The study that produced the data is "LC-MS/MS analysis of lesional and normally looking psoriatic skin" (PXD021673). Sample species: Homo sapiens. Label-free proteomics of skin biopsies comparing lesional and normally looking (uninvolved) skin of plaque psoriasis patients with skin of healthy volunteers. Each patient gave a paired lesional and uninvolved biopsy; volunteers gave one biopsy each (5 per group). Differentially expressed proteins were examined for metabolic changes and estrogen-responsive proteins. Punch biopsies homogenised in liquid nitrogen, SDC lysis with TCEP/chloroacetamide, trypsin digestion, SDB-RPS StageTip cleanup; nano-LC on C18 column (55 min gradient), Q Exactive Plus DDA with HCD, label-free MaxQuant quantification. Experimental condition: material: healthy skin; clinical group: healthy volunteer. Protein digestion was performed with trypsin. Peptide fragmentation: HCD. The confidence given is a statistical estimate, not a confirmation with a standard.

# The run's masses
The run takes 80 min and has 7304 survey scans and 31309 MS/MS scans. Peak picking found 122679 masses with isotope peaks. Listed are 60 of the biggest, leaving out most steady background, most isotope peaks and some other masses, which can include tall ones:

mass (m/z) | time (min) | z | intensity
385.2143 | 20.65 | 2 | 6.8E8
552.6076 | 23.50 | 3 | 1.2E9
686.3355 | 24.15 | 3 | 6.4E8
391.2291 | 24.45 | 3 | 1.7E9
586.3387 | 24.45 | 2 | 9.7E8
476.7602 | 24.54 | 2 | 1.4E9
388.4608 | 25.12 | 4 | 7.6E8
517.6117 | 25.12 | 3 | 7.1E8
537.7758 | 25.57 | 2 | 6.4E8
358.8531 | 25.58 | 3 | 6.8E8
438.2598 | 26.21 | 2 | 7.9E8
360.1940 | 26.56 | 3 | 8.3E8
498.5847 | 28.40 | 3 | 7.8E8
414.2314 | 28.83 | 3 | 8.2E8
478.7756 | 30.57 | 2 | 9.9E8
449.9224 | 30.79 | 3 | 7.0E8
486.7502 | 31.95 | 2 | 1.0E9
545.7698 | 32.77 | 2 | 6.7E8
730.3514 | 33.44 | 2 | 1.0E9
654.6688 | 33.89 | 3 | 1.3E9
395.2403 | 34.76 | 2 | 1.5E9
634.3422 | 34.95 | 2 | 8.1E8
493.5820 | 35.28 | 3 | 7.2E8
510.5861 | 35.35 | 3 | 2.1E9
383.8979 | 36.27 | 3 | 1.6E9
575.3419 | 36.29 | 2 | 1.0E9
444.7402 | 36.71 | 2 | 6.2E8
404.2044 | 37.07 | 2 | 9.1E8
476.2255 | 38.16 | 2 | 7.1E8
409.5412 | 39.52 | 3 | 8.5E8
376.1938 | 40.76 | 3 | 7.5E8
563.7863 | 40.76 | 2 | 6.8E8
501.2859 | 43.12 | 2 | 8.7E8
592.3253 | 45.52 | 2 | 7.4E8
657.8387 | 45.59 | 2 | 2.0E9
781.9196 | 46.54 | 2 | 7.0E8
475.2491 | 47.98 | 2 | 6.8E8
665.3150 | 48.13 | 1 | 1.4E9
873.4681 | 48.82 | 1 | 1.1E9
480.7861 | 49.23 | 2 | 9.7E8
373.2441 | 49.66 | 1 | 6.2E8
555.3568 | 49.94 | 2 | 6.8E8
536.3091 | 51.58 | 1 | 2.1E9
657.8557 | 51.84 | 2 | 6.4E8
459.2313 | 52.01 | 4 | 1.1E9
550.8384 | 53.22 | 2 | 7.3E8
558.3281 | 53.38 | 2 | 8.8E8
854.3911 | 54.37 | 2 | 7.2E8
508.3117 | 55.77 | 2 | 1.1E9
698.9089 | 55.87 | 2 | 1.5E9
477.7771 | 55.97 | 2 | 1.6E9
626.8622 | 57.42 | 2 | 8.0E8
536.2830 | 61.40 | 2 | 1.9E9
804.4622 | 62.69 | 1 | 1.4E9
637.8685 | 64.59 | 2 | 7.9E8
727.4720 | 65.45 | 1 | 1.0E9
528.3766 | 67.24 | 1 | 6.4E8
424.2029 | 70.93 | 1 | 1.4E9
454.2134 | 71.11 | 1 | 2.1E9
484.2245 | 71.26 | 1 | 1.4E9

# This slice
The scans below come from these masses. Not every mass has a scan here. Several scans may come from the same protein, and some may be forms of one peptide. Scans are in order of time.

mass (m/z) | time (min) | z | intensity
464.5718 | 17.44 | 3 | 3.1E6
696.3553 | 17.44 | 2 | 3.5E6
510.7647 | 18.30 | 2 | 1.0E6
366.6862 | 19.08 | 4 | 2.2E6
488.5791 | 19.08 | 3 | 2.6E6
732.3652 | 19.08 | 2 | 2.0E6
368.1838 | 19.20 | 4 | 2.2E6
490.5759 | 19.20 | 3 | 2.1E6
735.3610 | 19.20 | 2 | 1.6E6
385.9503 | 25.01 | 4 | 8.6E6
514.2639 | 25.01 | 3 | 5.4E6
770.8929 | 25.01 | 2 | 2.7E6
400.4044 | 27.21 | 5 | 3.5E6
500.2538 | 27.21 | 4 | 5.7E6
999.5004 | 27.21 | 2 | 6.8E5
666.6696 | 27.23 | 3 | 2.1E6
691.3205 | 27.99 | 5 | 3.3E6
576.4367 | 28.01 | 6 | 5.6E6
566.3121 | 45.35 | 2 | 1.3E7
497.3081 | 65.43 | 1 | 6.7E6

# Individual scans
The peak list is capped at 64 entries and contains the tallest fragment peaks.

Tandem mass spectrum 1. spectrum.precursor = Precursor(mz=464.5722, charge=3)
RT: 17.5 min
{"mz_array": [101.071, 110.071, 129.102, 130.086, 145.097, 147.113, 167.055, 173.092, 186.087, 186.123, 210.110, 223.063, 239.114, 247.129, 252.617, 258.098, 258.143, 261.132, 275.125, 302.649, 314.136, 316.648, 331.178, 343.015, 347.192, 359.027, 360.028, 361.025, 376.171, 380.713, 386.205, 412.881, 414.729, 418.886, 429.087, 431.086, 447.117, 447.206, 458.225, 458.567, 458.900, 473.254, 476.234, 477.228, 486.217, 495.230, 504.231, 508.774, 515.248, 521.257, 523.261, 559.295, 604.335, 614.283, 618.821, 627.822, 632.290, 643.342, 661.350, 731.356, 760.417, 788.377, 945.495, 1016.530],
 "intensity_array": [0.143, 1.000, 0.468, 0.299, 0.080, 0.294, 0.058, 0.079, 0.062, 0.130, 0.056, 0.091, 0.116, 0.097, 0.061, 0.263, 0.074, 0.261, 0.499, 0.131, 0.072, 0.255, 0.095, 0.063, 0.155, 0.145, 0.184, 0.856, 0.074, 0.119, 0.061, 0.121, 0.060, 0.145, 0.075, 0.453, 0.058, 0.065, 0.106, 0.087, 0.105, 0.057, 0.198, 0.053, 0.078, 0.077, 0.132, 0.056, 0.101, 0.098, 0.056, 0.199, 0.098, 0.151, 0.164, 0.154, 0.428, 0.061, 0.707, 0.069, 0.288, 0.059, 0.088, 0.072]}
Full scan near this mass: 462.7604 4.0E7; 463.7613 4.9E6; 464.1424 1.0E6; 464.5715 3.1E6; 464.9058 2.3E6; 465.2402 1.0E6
Matched peaks: 147.113 [y1], 347.192 [y3], 476.234 [y4], 604.335 [y5], 661.350 [y6], 331.178 [y6++], 760.417 [y7], 380.713 [y7++], 945.495 [y9], 473.254 [y9++], 1016.530 [y10], 508.774 [y10++], 559.295 [y11++], 627.822 [y12++], 418.886 [y12+++], 275.125 [b2], 376.171 [b3], 447.206 [b4], 504.231 [b5], 252.617 [b5++], 632.290 [b6], 316.648 [b6++], 731.356 [b7], 788.377 [b8], 523.261 [b10++], 129.102 [y1-H2O], 130.086 [y1-NH3], 258.143 [y2-H2O], 458.225 [y4-H2O], 643.342 [y6-H2O], 618.821 [y12-H2O++], 486.217 [b5-H2O], 614.283 [b6-H2O], 247.129 [a2], 458.567 [precursor-H2O+++], 458.900 [precursor-NH3+++], 145.097 [internal TA-CO], 173.092 [internal TA], 186.087 [internal GQ], 186.123 [internal GK], 239.114 [internal HT], 386.205 [internal GKEA], 101.071 [imm. Q], 110.071 [imm. H]
Ranked matches:
* HHTAGQVGKEAEK 99%

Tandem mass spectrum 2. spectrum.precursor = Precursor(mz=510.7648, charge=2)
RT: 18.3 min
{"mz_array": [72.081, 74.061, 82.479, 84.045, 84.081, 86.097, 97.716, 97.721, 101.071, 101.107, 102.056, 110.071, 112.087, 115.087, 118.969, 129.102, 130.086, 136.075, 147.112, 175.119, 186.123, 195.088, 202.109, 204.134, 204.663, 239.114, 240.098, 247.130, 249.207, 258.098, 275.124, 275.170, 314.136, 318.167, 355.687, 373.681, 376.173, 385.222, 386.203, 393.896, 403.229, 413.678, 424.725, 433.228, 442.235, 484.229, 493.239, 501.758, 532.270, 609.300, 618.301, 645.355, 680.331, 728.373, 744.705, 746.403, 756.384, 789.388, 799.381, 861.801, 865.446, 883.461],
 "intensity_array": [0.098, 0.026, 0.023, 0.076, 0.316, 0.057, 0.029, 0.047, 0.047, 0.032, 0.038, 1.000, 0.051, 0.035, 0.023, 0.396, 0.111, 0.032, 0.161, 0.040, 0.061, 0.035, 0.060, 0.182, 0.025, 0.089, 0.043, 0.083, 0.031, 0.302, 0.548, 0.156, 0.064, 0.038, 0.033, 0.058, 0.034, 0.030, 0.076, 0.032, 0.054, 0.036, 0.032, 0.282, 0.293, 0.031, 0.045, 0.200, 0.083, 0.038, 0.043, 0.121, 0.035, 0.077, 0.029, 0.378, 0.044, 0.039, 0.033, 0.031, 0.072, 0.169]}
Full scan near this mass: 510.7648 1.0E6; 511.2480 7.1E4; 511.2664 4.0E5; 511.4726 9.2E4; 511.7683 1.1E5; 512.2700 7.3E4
Matched peaks: 147.112 [y1], 204.134 [y2], 275.170 [y3], 403.229 [y4], 532.270 [y5], 645.355 [y6], 746.403 [y7], 883.461 [y8], 442.235 [y8++], 275.124 [b2], 376.173 [b3], 618.301 [b5], 373.681 [b6++], 129.102 [y1-H2O], 130.086 [y1-NH3], 186.123 [y2-H2O], 385.222 [y4-H2O], 386.203 [y4-NH3], 865.446 [y8-H2O], 433.228 [y8-H2O++], 799.381 [b7-H2O], 247.130 [a2], 501.758 [precursor-H2O++], 239.114 [internal HT], 74.061 [imm. T], 84.045 [imm. E-H2O], 84.081 [imm. K-NH3], 86.097 [imm. L/I], 101.071 [imm. Q], 101.107 [imm. K], 102.056 [imm. E], 110.071 [imm. H]
Ranked matches:
* HHTLEQAGK 99%

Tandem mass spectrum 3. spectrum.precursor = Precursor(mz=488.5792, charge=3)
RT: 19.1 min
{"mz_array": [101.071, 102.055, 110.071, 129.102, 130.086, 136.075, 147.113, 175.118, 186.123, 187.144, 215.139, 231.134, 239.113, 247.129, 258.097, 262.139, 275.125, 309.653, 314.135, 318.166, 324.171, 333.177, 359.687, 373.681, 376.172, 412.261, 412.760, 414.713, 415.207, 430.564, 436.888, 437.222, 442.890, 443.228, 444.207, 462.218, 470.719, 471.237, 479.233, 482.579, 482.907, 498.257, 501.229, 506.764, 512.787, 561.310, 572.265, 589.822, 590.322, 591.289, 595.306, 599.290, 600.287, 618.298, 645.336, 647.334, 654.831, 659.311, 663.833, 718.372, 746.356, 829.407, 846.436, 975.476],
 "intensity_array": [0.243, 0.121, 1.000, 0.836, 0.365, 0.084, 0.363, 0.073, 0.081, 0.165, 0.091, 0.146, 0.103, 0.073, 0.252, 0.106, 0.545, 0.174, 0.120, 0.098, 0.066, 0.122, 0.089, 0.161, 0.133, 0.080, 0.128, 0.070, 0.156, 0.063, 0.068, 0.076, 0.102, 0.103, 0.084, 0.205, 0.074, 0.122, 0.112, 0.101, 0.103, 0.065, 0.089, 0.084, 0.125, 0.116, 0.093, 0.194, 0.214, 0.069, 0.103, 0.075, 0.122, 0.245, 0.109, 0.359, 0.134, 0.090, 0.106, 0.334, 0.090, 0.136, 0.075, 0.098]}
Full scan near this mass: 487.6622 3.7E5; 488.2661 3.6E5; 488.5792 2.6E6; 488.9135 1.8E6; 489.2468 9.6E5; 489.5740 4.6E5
Compared with scan 2, this peptide measures about 443.20 Da heavier. The peaks in common include scan 2's b2, b3, b5, b6++ and y1. Moved by the same mass, divided by the ion's charge: that scan's y2 to 647.334 (y6 here), y3 to 718.372 (y7 here), y4 to 846.436 (y8 here), y5 to 975.476 (y9 here), y8++ to 663.833 (y12++ here).
Matched peaks: 147.113 [y1], 262.139 [y2], 333.177 [y3], 462.218 [y4], 647.334 [y6], 324.171 [y6++], 718.372 [y7], 359.687 [y7++], 846.436 [y8], 975.476 [y9], 595.306 [y11++], 663.833 [y12++], 442.890 [y12+++], 275.125 [b2], 376.172 [b3], 618.298 [b5], 309.653 [b5++], 746.356 [b6], 373.681 [b6++], 659.311 [b12++], 129.102 [y1-H2O], 130.086 [y1-NH3], 444.207 [y4-H2O], 829.407 [y8-NH3], 414.713 [y8-H2O++], 415.207 [y8-NH3++], 479.233 [y9-H2O++], 654.831 [y12-H2O++], 600.287 [b5-H2O], 247.129 [a2], 482.579 [precursor-H2O+++], 482.907 [precursor-NH3+++], 186.123 [internal GK], 187.144 [internal TL-CO], 215.139 [internal TL], 239.113 [internal HT], 101.071 [imm. Q], 102.055 [imm. E], 110.071 [imm. H], 443.228 [y12+++ iso1]
Ranked matches:
* HHTLEQAGKEADK 99%

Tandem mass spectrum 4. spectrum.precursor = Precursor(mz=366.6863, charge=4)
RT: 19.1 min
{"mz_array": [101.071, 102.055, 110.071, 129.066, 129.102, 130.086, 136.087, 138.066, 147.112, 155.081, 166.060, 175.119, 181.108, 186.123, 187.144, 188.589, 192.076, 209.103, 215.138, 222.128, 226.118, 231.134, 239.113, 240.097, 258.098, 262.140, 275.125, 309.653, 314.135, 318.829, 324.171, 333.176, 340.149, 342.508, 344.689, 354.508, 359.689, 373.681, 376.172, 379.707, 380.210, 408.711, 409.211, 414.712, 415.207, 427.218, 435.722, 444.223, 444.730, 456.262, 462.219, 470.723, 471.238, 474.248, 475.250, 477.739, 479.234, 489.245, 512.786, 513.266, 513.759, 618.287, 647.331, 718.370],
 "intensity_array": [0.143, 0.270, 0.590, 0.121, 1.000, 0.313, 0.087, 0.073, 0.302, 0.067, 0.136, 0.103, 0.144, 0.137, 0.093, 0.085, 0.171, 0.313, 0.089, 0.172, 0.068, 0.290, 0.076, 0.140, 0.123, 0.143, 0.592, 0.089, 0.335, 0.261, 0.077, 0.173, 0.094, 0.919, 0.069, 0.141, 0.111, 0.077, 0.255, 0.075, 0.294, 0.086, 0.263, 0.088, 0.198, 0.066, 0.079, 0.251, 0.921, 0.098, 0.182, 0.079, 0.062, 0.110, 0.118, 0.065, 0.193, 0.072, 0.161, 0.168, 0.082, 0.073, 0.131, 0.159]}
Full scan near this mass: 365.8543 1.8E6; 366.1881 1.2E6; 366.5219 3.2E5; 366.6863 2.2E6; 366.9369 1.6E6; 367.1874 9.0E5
The same neutral mass as scan 3, in a different charge state and at about the same time. Recurring here: that scan's y1, y2, y3, y4, y6, y6++, y7 and y7++.
Matched peaks: 147.112 [y1], 262.140 [y2], 333.176 [y3], 462.219 [y4], 647.331 [y6], 324.171 [y6++], 718.370 [y7], 359.689 [y7++], 275.125 [b2], 138.066 [b2++], 376.172 [b3], 188.589 [b3++], 309.653 [b5++], 373.681 [b6++], 129.102 [y1-H2O], 130.086 [y1-NH3], 414.712 [y8-H2O++], 415.207 [y8-NH3++], 479.234 [y9-H2O++], 471.238 [b4-H2O], 101.071 [imm. Q], 102.055 [imm. E], 110.071 [imm. H]
Ranked matches:
* HHTLEQAGKEADK 99%

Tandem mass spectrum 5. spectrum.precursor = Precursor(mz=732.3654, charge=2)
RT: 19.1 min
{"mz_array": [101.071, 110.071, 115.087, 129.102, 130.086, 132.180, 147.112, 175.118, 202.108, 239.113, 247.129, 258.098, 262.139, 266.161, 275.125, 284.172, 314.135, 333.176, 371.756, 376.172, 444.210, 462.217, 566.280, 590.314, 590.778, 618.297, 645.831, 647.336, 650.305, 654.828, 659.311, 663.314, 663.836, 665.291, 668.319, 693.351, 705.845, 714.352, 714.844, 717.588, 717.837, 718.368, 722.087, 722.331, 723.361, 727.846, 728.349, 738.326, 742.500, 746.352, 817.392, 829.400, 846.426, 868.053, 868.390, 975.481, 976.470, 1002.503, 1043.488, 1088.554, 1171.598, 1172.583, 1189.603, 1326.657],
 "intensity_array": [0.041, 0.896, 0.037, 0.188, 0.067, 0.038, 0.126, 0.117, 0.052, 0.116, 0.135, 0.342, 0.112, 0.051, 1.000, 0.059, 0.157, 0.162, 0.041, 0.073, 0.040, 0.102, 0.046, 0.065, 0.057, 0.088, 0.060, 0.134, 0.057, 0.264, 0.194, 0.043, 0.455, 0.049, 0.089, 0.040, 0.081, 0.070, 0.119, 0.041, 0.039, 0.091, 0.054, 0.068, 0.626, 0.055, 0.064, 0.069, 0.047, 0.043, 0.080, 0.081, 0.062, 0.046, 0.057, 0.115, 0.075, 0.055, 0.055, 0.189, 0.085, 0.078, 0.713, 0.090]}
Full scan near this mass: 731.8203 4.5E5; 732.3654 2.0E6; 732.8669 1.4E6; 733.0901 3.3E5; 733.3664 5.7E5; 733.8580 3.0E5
The same neutral mass as scan 4, in a different charge state and at about the same time. Shared peaks include scan 4's b2, b3, y1, y2, y3, y4, y6 and y7.
Matched peaks: 147.112 [y1], 262.139 [y2], 333.176 [y3], 462.217 [y4], 590.314 [y5], 647.336 [y6], 718.368 [y7], 846.426 [y8], 1088.554 [y10], 1189.603 [y11], 1326.657 [y12], 663.836 [y12++], 275.125 [b2], 376.172 [b3], 618.297 [b5], 746.352 [b6], 817.392 [b7], 1002.503 [b9], 566.280 [b10++], 659.311 [b12++], 129.102 [y1-H2O], 130.086 [y1-NH3], 444.210 [y4-H2O], 829.400 [y8-NH3], 1171.598 [y11-H2O], 1172.583 [y11-NH3], 654.828 [y12-H2O++], 728.349 [b6-H2O], 650.305 [b12-H2O++], 247.129 [a2], 723.361 [precursor-H2O++], 239.113 [internal HT], 101.071 [imm. Q], 110.071 [imm. H]
Ranked matches:
* HHTLEQAGKEADK 99%

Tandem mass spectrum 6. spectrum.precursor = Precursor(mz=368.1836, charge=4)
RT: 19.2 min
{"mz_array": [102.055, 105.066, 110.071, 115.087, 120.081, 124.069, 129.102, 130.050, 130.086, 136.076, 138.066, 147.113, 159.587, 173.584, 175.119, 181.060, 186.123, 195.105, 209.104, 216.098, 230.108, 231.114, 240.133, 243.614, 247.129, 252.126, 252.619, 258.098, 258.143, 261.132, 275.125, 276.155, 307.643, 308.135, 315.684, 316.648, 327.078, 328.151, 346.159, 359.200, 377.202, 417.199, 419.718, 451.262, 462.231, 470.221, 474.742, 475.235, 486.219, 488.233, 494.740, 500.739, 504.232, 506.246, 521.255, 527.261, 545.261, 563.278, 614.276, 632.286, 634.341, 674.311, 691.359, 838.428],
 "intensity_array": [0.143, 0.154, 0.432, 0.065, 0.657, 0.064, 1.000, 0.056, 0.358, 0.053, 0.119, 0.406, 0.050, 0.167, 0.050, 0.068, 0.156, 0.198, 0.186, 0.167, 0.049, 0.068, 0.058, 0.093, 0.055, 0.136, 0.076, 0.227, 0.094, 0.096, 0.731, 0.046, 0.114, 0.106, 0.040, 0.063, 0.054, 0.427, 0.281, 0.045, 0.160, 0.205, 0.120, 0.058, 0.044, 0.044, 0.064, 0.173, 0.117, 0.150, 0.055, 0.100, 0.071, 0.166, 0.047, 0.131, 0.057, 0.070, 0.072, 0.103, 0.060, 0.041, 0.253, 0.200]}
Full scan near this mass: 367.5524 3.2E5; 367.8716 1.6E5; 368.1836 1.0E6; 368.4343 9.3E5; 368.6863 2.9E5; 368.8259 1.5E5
Matched peaks: 147.113 [y1], 276.155 [y2], 377.202 [y3], 506.246 [y4], 634.341 [y5], 691.359 [y6], 838.428 [y7], 419.718 [y7++], 527.261 [y9++], 275.125 [b2], 138.066 [b2++], 346.159 [b3], 173.584 [b3++], 417.199 [b4], 209.104 [b4++], 504.232 [b5], 252.619 [b5++], 632.286 [b6], 316.648 [b6++], 129.102 [y1-H2O], 130.086 [y1-NH3], 258.143 [y2-H2O], 488.233 [y4-H2O], 474.742 [y8-H2O++], 475.235 [y8-NH3++], 328.151 [b3-H2O], 486.219 [b5-H2O], 243.614 [b5-H2O++], 614.276 [b6-H2O], 307.643 [b6-H2O++], 308.135 [b6-NH3++], 247.129 [a2], 186.123 [internal GK], 216.098 [internal SQ], 462.231 [internal FGKE], 102.055 [imm. E], 110.071 [imm. H], 120.081 [imm. F]
Ranked matches:
* HHAASQFGKETEK 99%

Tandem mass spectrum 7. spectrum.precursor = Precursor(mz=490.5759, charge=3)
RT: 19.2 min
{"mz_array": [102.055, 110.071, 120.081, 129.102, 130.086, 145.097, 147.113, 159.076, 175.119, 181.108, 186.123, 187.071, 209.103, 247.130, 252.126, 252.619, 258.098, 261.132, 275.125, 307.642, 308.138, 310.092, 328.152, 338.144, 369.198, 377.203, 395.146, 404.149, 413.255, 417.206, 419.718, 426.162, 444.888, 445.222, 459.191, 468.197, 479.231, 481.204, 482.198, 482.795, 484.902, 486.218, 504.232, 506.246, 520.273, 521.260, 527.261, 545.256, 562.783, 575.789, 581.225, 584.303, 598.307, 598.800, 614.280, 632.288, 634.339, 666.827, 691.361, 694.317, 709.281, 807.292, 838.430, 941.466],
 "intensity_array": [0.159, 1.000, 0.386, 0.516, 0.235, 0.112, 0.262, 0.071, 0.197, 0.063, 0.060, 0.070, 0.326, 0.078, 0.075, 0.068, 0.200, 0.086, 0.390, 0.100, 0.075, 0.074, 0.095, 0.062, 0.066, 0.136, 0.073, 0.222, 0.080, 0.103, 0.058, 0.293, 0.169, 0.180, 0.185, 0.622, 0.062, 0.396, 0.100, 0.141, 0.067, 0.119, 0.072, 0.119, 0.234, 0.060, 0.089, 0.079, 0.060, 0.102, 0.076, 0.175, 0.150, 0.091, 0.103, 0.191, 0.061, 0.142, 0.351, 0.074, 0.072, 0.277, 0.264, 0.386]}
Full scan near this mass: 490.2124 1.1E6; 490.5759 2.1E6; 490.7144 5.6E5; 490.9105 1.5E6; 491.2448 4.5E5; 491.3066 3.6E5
Same neutral mass as scan 6, at another charge and at about the same time. Shared peaks include scan 6's y1, y3, y4, y5, y6, y7, y7++ and y9++.
Matched peaks: 147.113 [y1], 377.203 [y3], 506.246 [y4], 634.339 [y5], 691.361 [y6], 838.430 [y7], 419.718 [y7++], 527.261 [y9++], 562.783 [y10++], 598.307 [y11++], 666.827 [y12++], 444.888 [y12+++], 275.125 [b2], 209.103 [b4++], 504.232 [b5], 252.619 [b5++], 632.288 [b6], 129.102 [y1-H2O], 130.086 [y1-NH3], 328.152 [b3-H2O], 486.218 [b5-H2O], 614.280 [b6-H2O], 307.642 [b6-H2O++], 308.138 [b6-NH3++], 247.130 [a2], 484.902 [precursor-NH3+++], 159.076 [internal AS], 186.123 [internal GK], 102.055 [imm. E], 110.071 [imm. H], 120.081 [imm. F], 445.222 [y12+++ iso1]
Ranked matches:
* HHAASQFGKETEK 99%

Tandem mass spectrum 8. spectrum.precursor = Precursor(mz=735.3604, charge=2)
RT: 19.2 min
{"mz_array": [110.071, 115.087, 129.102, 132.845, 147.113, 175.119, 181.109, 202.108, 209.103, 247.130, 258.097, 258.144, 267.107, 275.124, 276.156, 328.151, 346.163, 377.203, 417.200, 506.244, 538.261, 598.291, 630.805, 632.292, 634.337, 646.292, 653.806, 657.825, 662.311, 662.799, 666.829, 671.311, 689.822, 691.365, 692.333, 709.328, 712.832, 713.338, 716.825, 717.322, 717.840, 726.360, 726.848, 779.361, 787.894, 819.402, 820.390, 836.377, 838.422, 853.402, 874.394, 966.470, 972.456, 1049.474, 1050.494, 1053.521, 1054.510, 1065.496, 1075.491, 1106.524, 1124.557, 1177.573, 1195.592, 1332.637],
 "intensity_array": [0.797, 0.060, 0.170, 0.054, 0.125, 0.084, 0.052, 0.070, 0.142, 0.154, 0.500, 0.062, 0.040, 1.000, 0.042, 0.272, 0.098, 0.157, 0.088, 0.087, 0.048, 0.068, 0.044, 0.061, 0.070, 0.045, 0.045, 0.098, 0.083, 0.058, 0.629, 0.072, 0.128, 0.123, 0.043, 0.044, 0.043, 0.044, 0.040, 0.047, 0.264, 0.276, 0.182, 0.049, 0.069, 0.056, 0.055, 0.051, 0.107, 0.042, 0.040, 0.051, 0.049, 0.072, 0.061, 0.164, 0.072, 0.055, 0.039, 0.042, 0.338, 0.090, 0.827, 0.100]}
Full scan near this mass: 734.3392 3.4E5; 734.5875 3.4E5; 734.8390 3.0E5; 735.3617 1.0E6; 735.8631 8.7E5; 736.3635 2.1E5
The same neutral mass as scan 7, at another charge and at about the same time. Recurring here: that scan's b6, y1, y3, y4, y5, y6, y7 and y12++.
Matched peaks: 147.113 [y1], 276.156 [y2], 377.203 [y3], 506.244 [y4], 634.337 [y5], 691.365 [y6], 838.422 [y7], 1053.521 [y9], 1124.557 [y10], 1195.592 [y11], 598.291 [y11++], 1332.637 [y12], 666.829 [y12++], 275.124 [b2], 346.163 [b3], 417.200 [b4], 632.292 [b6], 779.361 [b7], 836.377 [b8], 662.311 [b12++], 129.102 [y1-H2O], 258.144 [y2-H2O], 1177.573 [y11-H2O], 657.825 [y12-H2O++], 328.151 [b3-H2O], 1075.491 [b10-H2O], 538.261 [b10-H2O++], 247.130 [a2], 726.360 [precursor-H2O++], 726.848 [precursor-NH3++], 181.109 [internal HA-CO], 209.103 [internal HA], 110.071 [imm. H]
Ranked matches:
* HHAASQFGKETEK 99%

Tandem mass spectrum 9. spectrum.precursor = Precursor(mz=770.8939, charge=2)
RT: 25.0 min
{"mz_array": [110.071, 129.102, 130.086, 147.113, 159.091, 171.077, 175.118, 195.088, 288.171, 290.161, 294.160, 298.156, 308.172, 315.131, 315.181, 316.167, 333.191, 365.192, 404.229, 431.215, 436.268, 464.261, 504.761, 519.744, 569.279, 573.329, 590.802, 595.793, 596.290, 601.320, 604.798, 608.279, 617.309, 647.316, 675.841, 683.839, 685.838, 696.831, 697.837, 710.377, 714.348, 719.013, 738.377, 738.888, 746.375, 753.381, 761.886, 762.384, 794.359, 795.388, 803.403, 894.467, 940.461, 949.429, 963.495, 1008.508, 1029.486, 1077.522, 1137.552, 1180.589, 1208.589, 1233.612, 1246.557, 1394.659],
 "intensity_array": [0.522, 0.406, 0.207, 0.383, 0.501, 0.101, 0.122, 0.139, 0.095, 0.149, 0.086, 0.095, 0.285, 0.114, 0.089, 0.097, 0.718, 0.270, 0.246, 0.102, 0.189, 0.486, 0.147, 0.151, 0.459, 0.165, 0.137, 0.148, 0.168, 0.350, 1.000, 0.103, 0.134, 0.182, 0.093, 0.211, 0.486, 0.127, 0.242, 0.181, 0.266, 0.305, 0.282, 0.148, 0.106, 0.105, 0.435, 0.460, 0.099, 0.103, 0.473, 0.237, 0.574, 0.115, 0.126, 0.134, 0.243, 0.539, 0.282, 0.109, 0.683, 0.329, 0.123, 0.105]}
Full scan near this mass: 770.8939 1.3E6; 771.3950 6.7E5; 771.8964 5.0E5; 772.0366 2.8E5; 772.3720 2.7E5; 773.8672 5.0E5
Matched peaks: 147.113 [y1], 333.191 [y2], 404.229 [y3], 647.316 [y5], 746.375 [y6], 803.403 [y7], 940.461 [y8], 1077.522 [y9], 1233.612 [y11], 617.309 [y11++], 685.838 [y12++], 714.348 [y13++], 308.172 [b3], 365.192 [b4], 464.261 [b5], 601.320 [b6], 738.377 [b7], 894.467 [b9], 1008.508 [b10], 504.761 [b10++], 1137.552 [b11], 569.279 [b11++], 1208.589 [b12], 604.798 [b12++], 1394.659 [b13], 697.837 [b13++], 129.102 [y1-H2O], 130.086 [y1-NH3], 315.181 [y2-H2O], 316.167 [y2-NH3], 290.161 [b3-H2O], 595.793 [b12-H2O++], 596.290 [b12-NH3++], 436.268 [a5], 1180.589 [a12], 761.886 [precursor-H2O++], 762.384 [precursor-NH3++], 195.088 [internal GH], 315.131 [internal NEA], 431.215 [internal HGVH], 110.071 [imm. H], 159.091 [imm. W]
Ranked matches:
* LGHGVHHGVNEAWK 99%

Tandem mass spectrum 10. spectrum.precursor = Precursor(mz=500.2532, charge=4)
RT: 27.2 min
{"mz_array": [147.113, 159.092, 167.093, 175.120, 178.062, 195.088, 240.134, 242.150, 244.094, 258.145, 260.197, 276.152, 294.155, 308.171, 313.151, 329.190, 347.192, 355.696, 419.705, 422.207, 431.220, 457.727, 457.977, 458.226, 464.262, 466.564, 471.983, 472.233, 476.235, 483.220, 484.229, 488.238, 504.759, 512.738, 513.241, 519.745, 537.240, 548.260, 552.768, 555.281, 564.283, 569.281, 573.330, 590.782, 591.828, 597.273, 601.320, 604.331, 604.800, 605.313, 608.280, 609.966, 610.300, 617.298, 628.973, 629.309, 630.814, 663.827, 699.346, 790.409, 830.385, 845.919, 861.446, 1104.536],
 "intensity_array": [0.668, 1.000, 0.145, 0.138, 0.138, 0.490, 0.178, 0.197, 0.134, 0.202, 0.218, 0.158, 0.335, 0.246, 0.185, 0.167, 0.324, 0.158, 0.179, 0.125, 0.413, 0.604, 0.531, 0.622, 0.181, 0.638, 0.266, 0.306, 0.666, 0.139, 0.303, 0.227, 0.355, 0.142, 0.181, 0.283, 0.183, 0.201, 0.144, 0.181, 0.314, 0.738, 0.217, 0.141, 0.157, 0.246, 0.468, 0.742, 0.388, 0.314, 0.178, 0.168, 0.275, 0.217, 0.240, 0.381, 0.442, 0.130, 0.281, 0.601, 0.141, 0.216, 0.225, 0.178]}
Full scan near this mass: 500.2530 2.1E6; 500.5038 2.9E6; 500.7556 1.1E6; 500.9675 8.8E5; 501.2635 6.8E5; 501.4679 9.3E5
Compared with scan 9, the neutral mass is about 457.21 Da heavier. Recurring here: scan 9's b3, b5, b6, b10++, b11++, b12++ and y1. Shifted by that mass, divided by the ion's charge: that scan's y2 to 790.409 (y6 here), y3 to 861.446 (y7 here), y5 to 1104.536 (y9 here), y11++ to 845.919 (y15++ here).
Matched peaks: 147.113 [y1], 276.152 [y2], 347.192 [y3], 476.235 [y4], 604.331 [y5], 790.409 [y6], 861.446 [y7], 1104.536 [y9], 552.768 [y9++], 630.814 [y11++], 699.346 [y12++], 466.564 [y12+++], 845.919 [y15++], 564.283 [y15+++], 609.966 [y16+++], 457.727 [y16++++], 628.973 [y17+++], 471.983 [y17++++], 308.171 [b3], 464.262 [b5], 601.320 [b6], 504.759 [b10++], 569.281 [b11++], 604.800 [b12++], 258.145 [y2-H2O], 458.226 [y4-H2O], 294.155 [y5-NH3++], 167.093 [internal GH-CO], 195.088 [internal GH], 244.094 [internal NE], 159.092 [imm. W], 457.977 [y16++++ iso1], 472.233 [y17++++ iso1], 610.300 [y16+++ iso1], 629.309 [y17+++ iso1]
Ranked matches:
* LGHGVHHGVNEAWKEAEK 99%

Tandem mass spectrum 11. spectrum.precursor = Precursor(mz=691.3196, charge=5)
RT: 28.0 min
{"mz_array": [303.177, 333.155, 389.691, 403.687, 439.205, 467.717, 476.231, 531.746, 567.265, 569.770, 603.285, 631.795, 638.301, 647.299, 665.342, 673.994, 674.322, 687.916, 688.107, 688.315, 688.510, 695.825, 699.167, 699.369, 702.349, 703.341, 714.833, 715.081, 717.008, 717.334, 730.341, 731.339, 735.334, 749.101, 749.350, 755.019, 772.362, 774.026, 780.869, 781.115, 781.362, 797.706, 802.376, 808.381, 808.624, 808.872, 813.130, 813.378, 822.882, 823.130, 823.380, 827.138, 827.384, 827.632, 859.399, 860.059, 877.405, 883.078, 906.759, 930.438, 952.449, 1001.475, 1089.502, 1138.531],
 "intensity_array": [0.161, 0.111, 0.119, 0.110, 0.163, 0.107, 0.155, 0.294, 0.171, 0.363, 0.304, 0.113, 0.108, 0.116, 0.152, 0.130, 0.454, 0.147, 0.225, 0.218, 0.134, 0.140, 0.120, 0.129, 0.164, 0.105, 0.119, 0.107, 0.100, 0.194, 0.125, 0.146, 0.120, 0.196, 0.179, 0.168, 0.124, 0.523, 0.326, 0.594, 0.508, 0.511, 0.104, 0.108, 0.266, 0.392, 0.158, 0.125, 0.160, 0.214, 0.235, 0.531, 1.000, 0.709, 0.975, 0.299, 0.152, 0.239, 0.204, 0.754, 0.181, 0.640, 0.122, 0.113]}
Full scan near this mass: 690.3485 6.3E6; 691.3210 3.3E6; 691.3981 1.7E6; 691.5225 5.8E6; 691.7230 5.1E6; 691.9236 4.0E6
Matched peaks: 303.177 [y3], 603.285 [y6], 674.322 [y7], 802.376 [y8], 859.399 [y9], 930.438 [y10], 1001.475 [y11], 1138.531 [y12], 569.770 [y12++], 638.301 [y13++], 673.994 [y21+++], 717.008 [y22+++], 755.019 [y23+++], 774.026 [y24+++], 797.706 [y25+++], 883.078 [y28+++], 906.759 [y29+++], 952.449 [y30+++], 333.155 [b3], 735.334 [b7], 403.687 [b8++], 877.405 [b9], 439.205 [b9++], 467.717 [b10++], 531.746 [b11++], 567.265 [b12++], 1089.502 [b23++], 772.362 [b24+++], 687.916 [precursor-NH3^5]
Ranked matches:
* FGQGAHHAAGQAGNEAGRFGQGAHHAAGQAGNEAGR 99%

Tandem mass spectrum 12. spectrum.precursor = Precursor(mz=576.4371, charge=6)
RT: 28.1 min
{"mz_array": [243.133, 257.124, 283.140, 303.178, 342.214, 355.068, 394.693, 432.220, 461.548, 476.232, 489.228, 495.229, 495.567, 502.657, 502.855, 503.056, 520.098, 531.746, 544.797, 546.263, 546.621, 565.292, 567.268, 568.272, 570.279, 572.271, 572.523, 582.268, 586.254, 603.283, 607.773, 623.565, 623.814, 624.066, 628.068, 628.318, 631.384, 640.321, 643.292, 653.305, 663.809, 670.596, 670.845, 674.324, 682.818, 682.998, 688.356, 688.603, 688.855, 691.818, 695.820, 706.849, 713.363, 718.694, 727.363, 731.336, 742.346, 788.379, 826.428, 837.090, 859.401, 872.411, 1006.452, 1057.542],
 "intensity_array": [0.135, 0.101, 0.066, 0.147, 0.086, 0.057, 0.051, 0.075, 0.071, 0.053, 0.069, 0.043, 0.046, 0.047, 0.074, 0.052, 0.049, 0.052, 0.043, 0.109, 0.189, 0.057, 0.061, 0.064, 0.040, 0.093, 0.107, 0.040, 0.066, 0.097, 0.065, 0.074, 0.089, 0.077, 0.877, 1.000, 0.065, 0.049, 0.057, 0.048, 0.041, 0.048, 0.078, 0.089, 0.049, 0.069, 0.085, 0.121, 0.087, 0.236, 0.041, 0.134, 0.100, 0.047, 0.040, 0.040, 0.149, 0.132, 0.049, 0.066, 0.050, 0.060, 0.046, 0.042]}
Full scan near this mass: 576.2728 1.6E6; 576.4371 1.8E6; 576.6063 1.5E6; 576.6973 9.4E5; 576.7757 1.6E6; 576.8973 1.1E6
Matched peaks: 303.178 [y3], 432.220 [y4], 546.263 [y5], 603.283 [y6], 674.324 [y7], 859.401 [y9], 531.746 [b11++], 567.268 [b12++], 586.254 [y6-NH3]
Ranked matches:
* FGQGAHHAAGQAGNEAGRFGQGAHHAAGQAGNEAGR isolated at M+1 60%
* something unlisted 40%

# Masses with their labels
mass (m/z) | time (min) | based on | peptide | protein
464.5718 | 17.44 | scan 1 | HHTAGQVGKEAEK | SBSN
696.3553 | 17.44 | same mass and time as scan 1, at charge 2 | HHTAGQVGKEAEK | SBSN
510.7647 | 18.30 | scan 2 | HHTLEQAGK | SBSN
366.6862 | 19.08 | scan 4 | HHTLEQAGKEADK | SBSN
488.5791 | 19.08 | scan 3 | HHTLEQAGKEADK | SBSN
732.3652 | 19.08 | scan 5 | HHTLEQAGKEADK | SBSN
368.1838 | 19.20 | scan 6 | HHAASQFGKETEK | SBSN
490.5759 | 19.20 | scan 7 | HHAASQFGKETEK | SBSN
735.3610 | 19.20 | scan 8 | HHAASQFGKETEK | SBSN
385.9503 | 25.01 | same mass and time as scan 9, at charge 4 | LGHGVHHGVNEAWK | SBSN
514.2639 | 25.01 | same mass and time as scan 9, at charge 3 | LGHGVHHGVNEAWK | SBSN
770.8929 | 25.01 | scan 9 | LGHGVHHGVNEAWK | SBSN
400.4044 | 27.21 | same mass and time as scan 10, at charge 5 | LGHGVHHGVNEAWKEAEK | SBSN
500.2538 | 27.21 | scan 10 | LGHGVHHGVNEAWKEAEK | SBSN
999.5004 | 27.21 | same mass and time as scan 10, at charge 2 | LGHGVHHGVNEAWKEAEK | SBSN
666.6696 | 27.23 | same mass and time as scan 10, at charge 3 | LGHGVHHGVNEAWKEAEK | SBSN
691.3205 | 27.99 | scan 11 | FGQGAHHAAGQAGNEAGRFGQGAHHAAGQAGNEAGR | SBSN
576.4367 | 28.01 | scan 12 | FGQGAHHAAGQAGNEAGRFGQGAHHAAGQAGNEAGR isolated at M+1 (uncertain) | SBSN, if the peptide is right
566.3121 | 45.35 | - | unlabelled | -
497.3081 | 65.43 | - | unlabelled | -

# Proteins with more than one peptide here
- Scans 1, 2, 3, 4, 5, 6, 7, 8, 9, 10 and 11: 7 peptides of Suprabasin (SBSN, Q6UWP8). These scans cover residues 283-331, 355-385 and 463-475 of its 590 residues. Scan 12 may belong here too.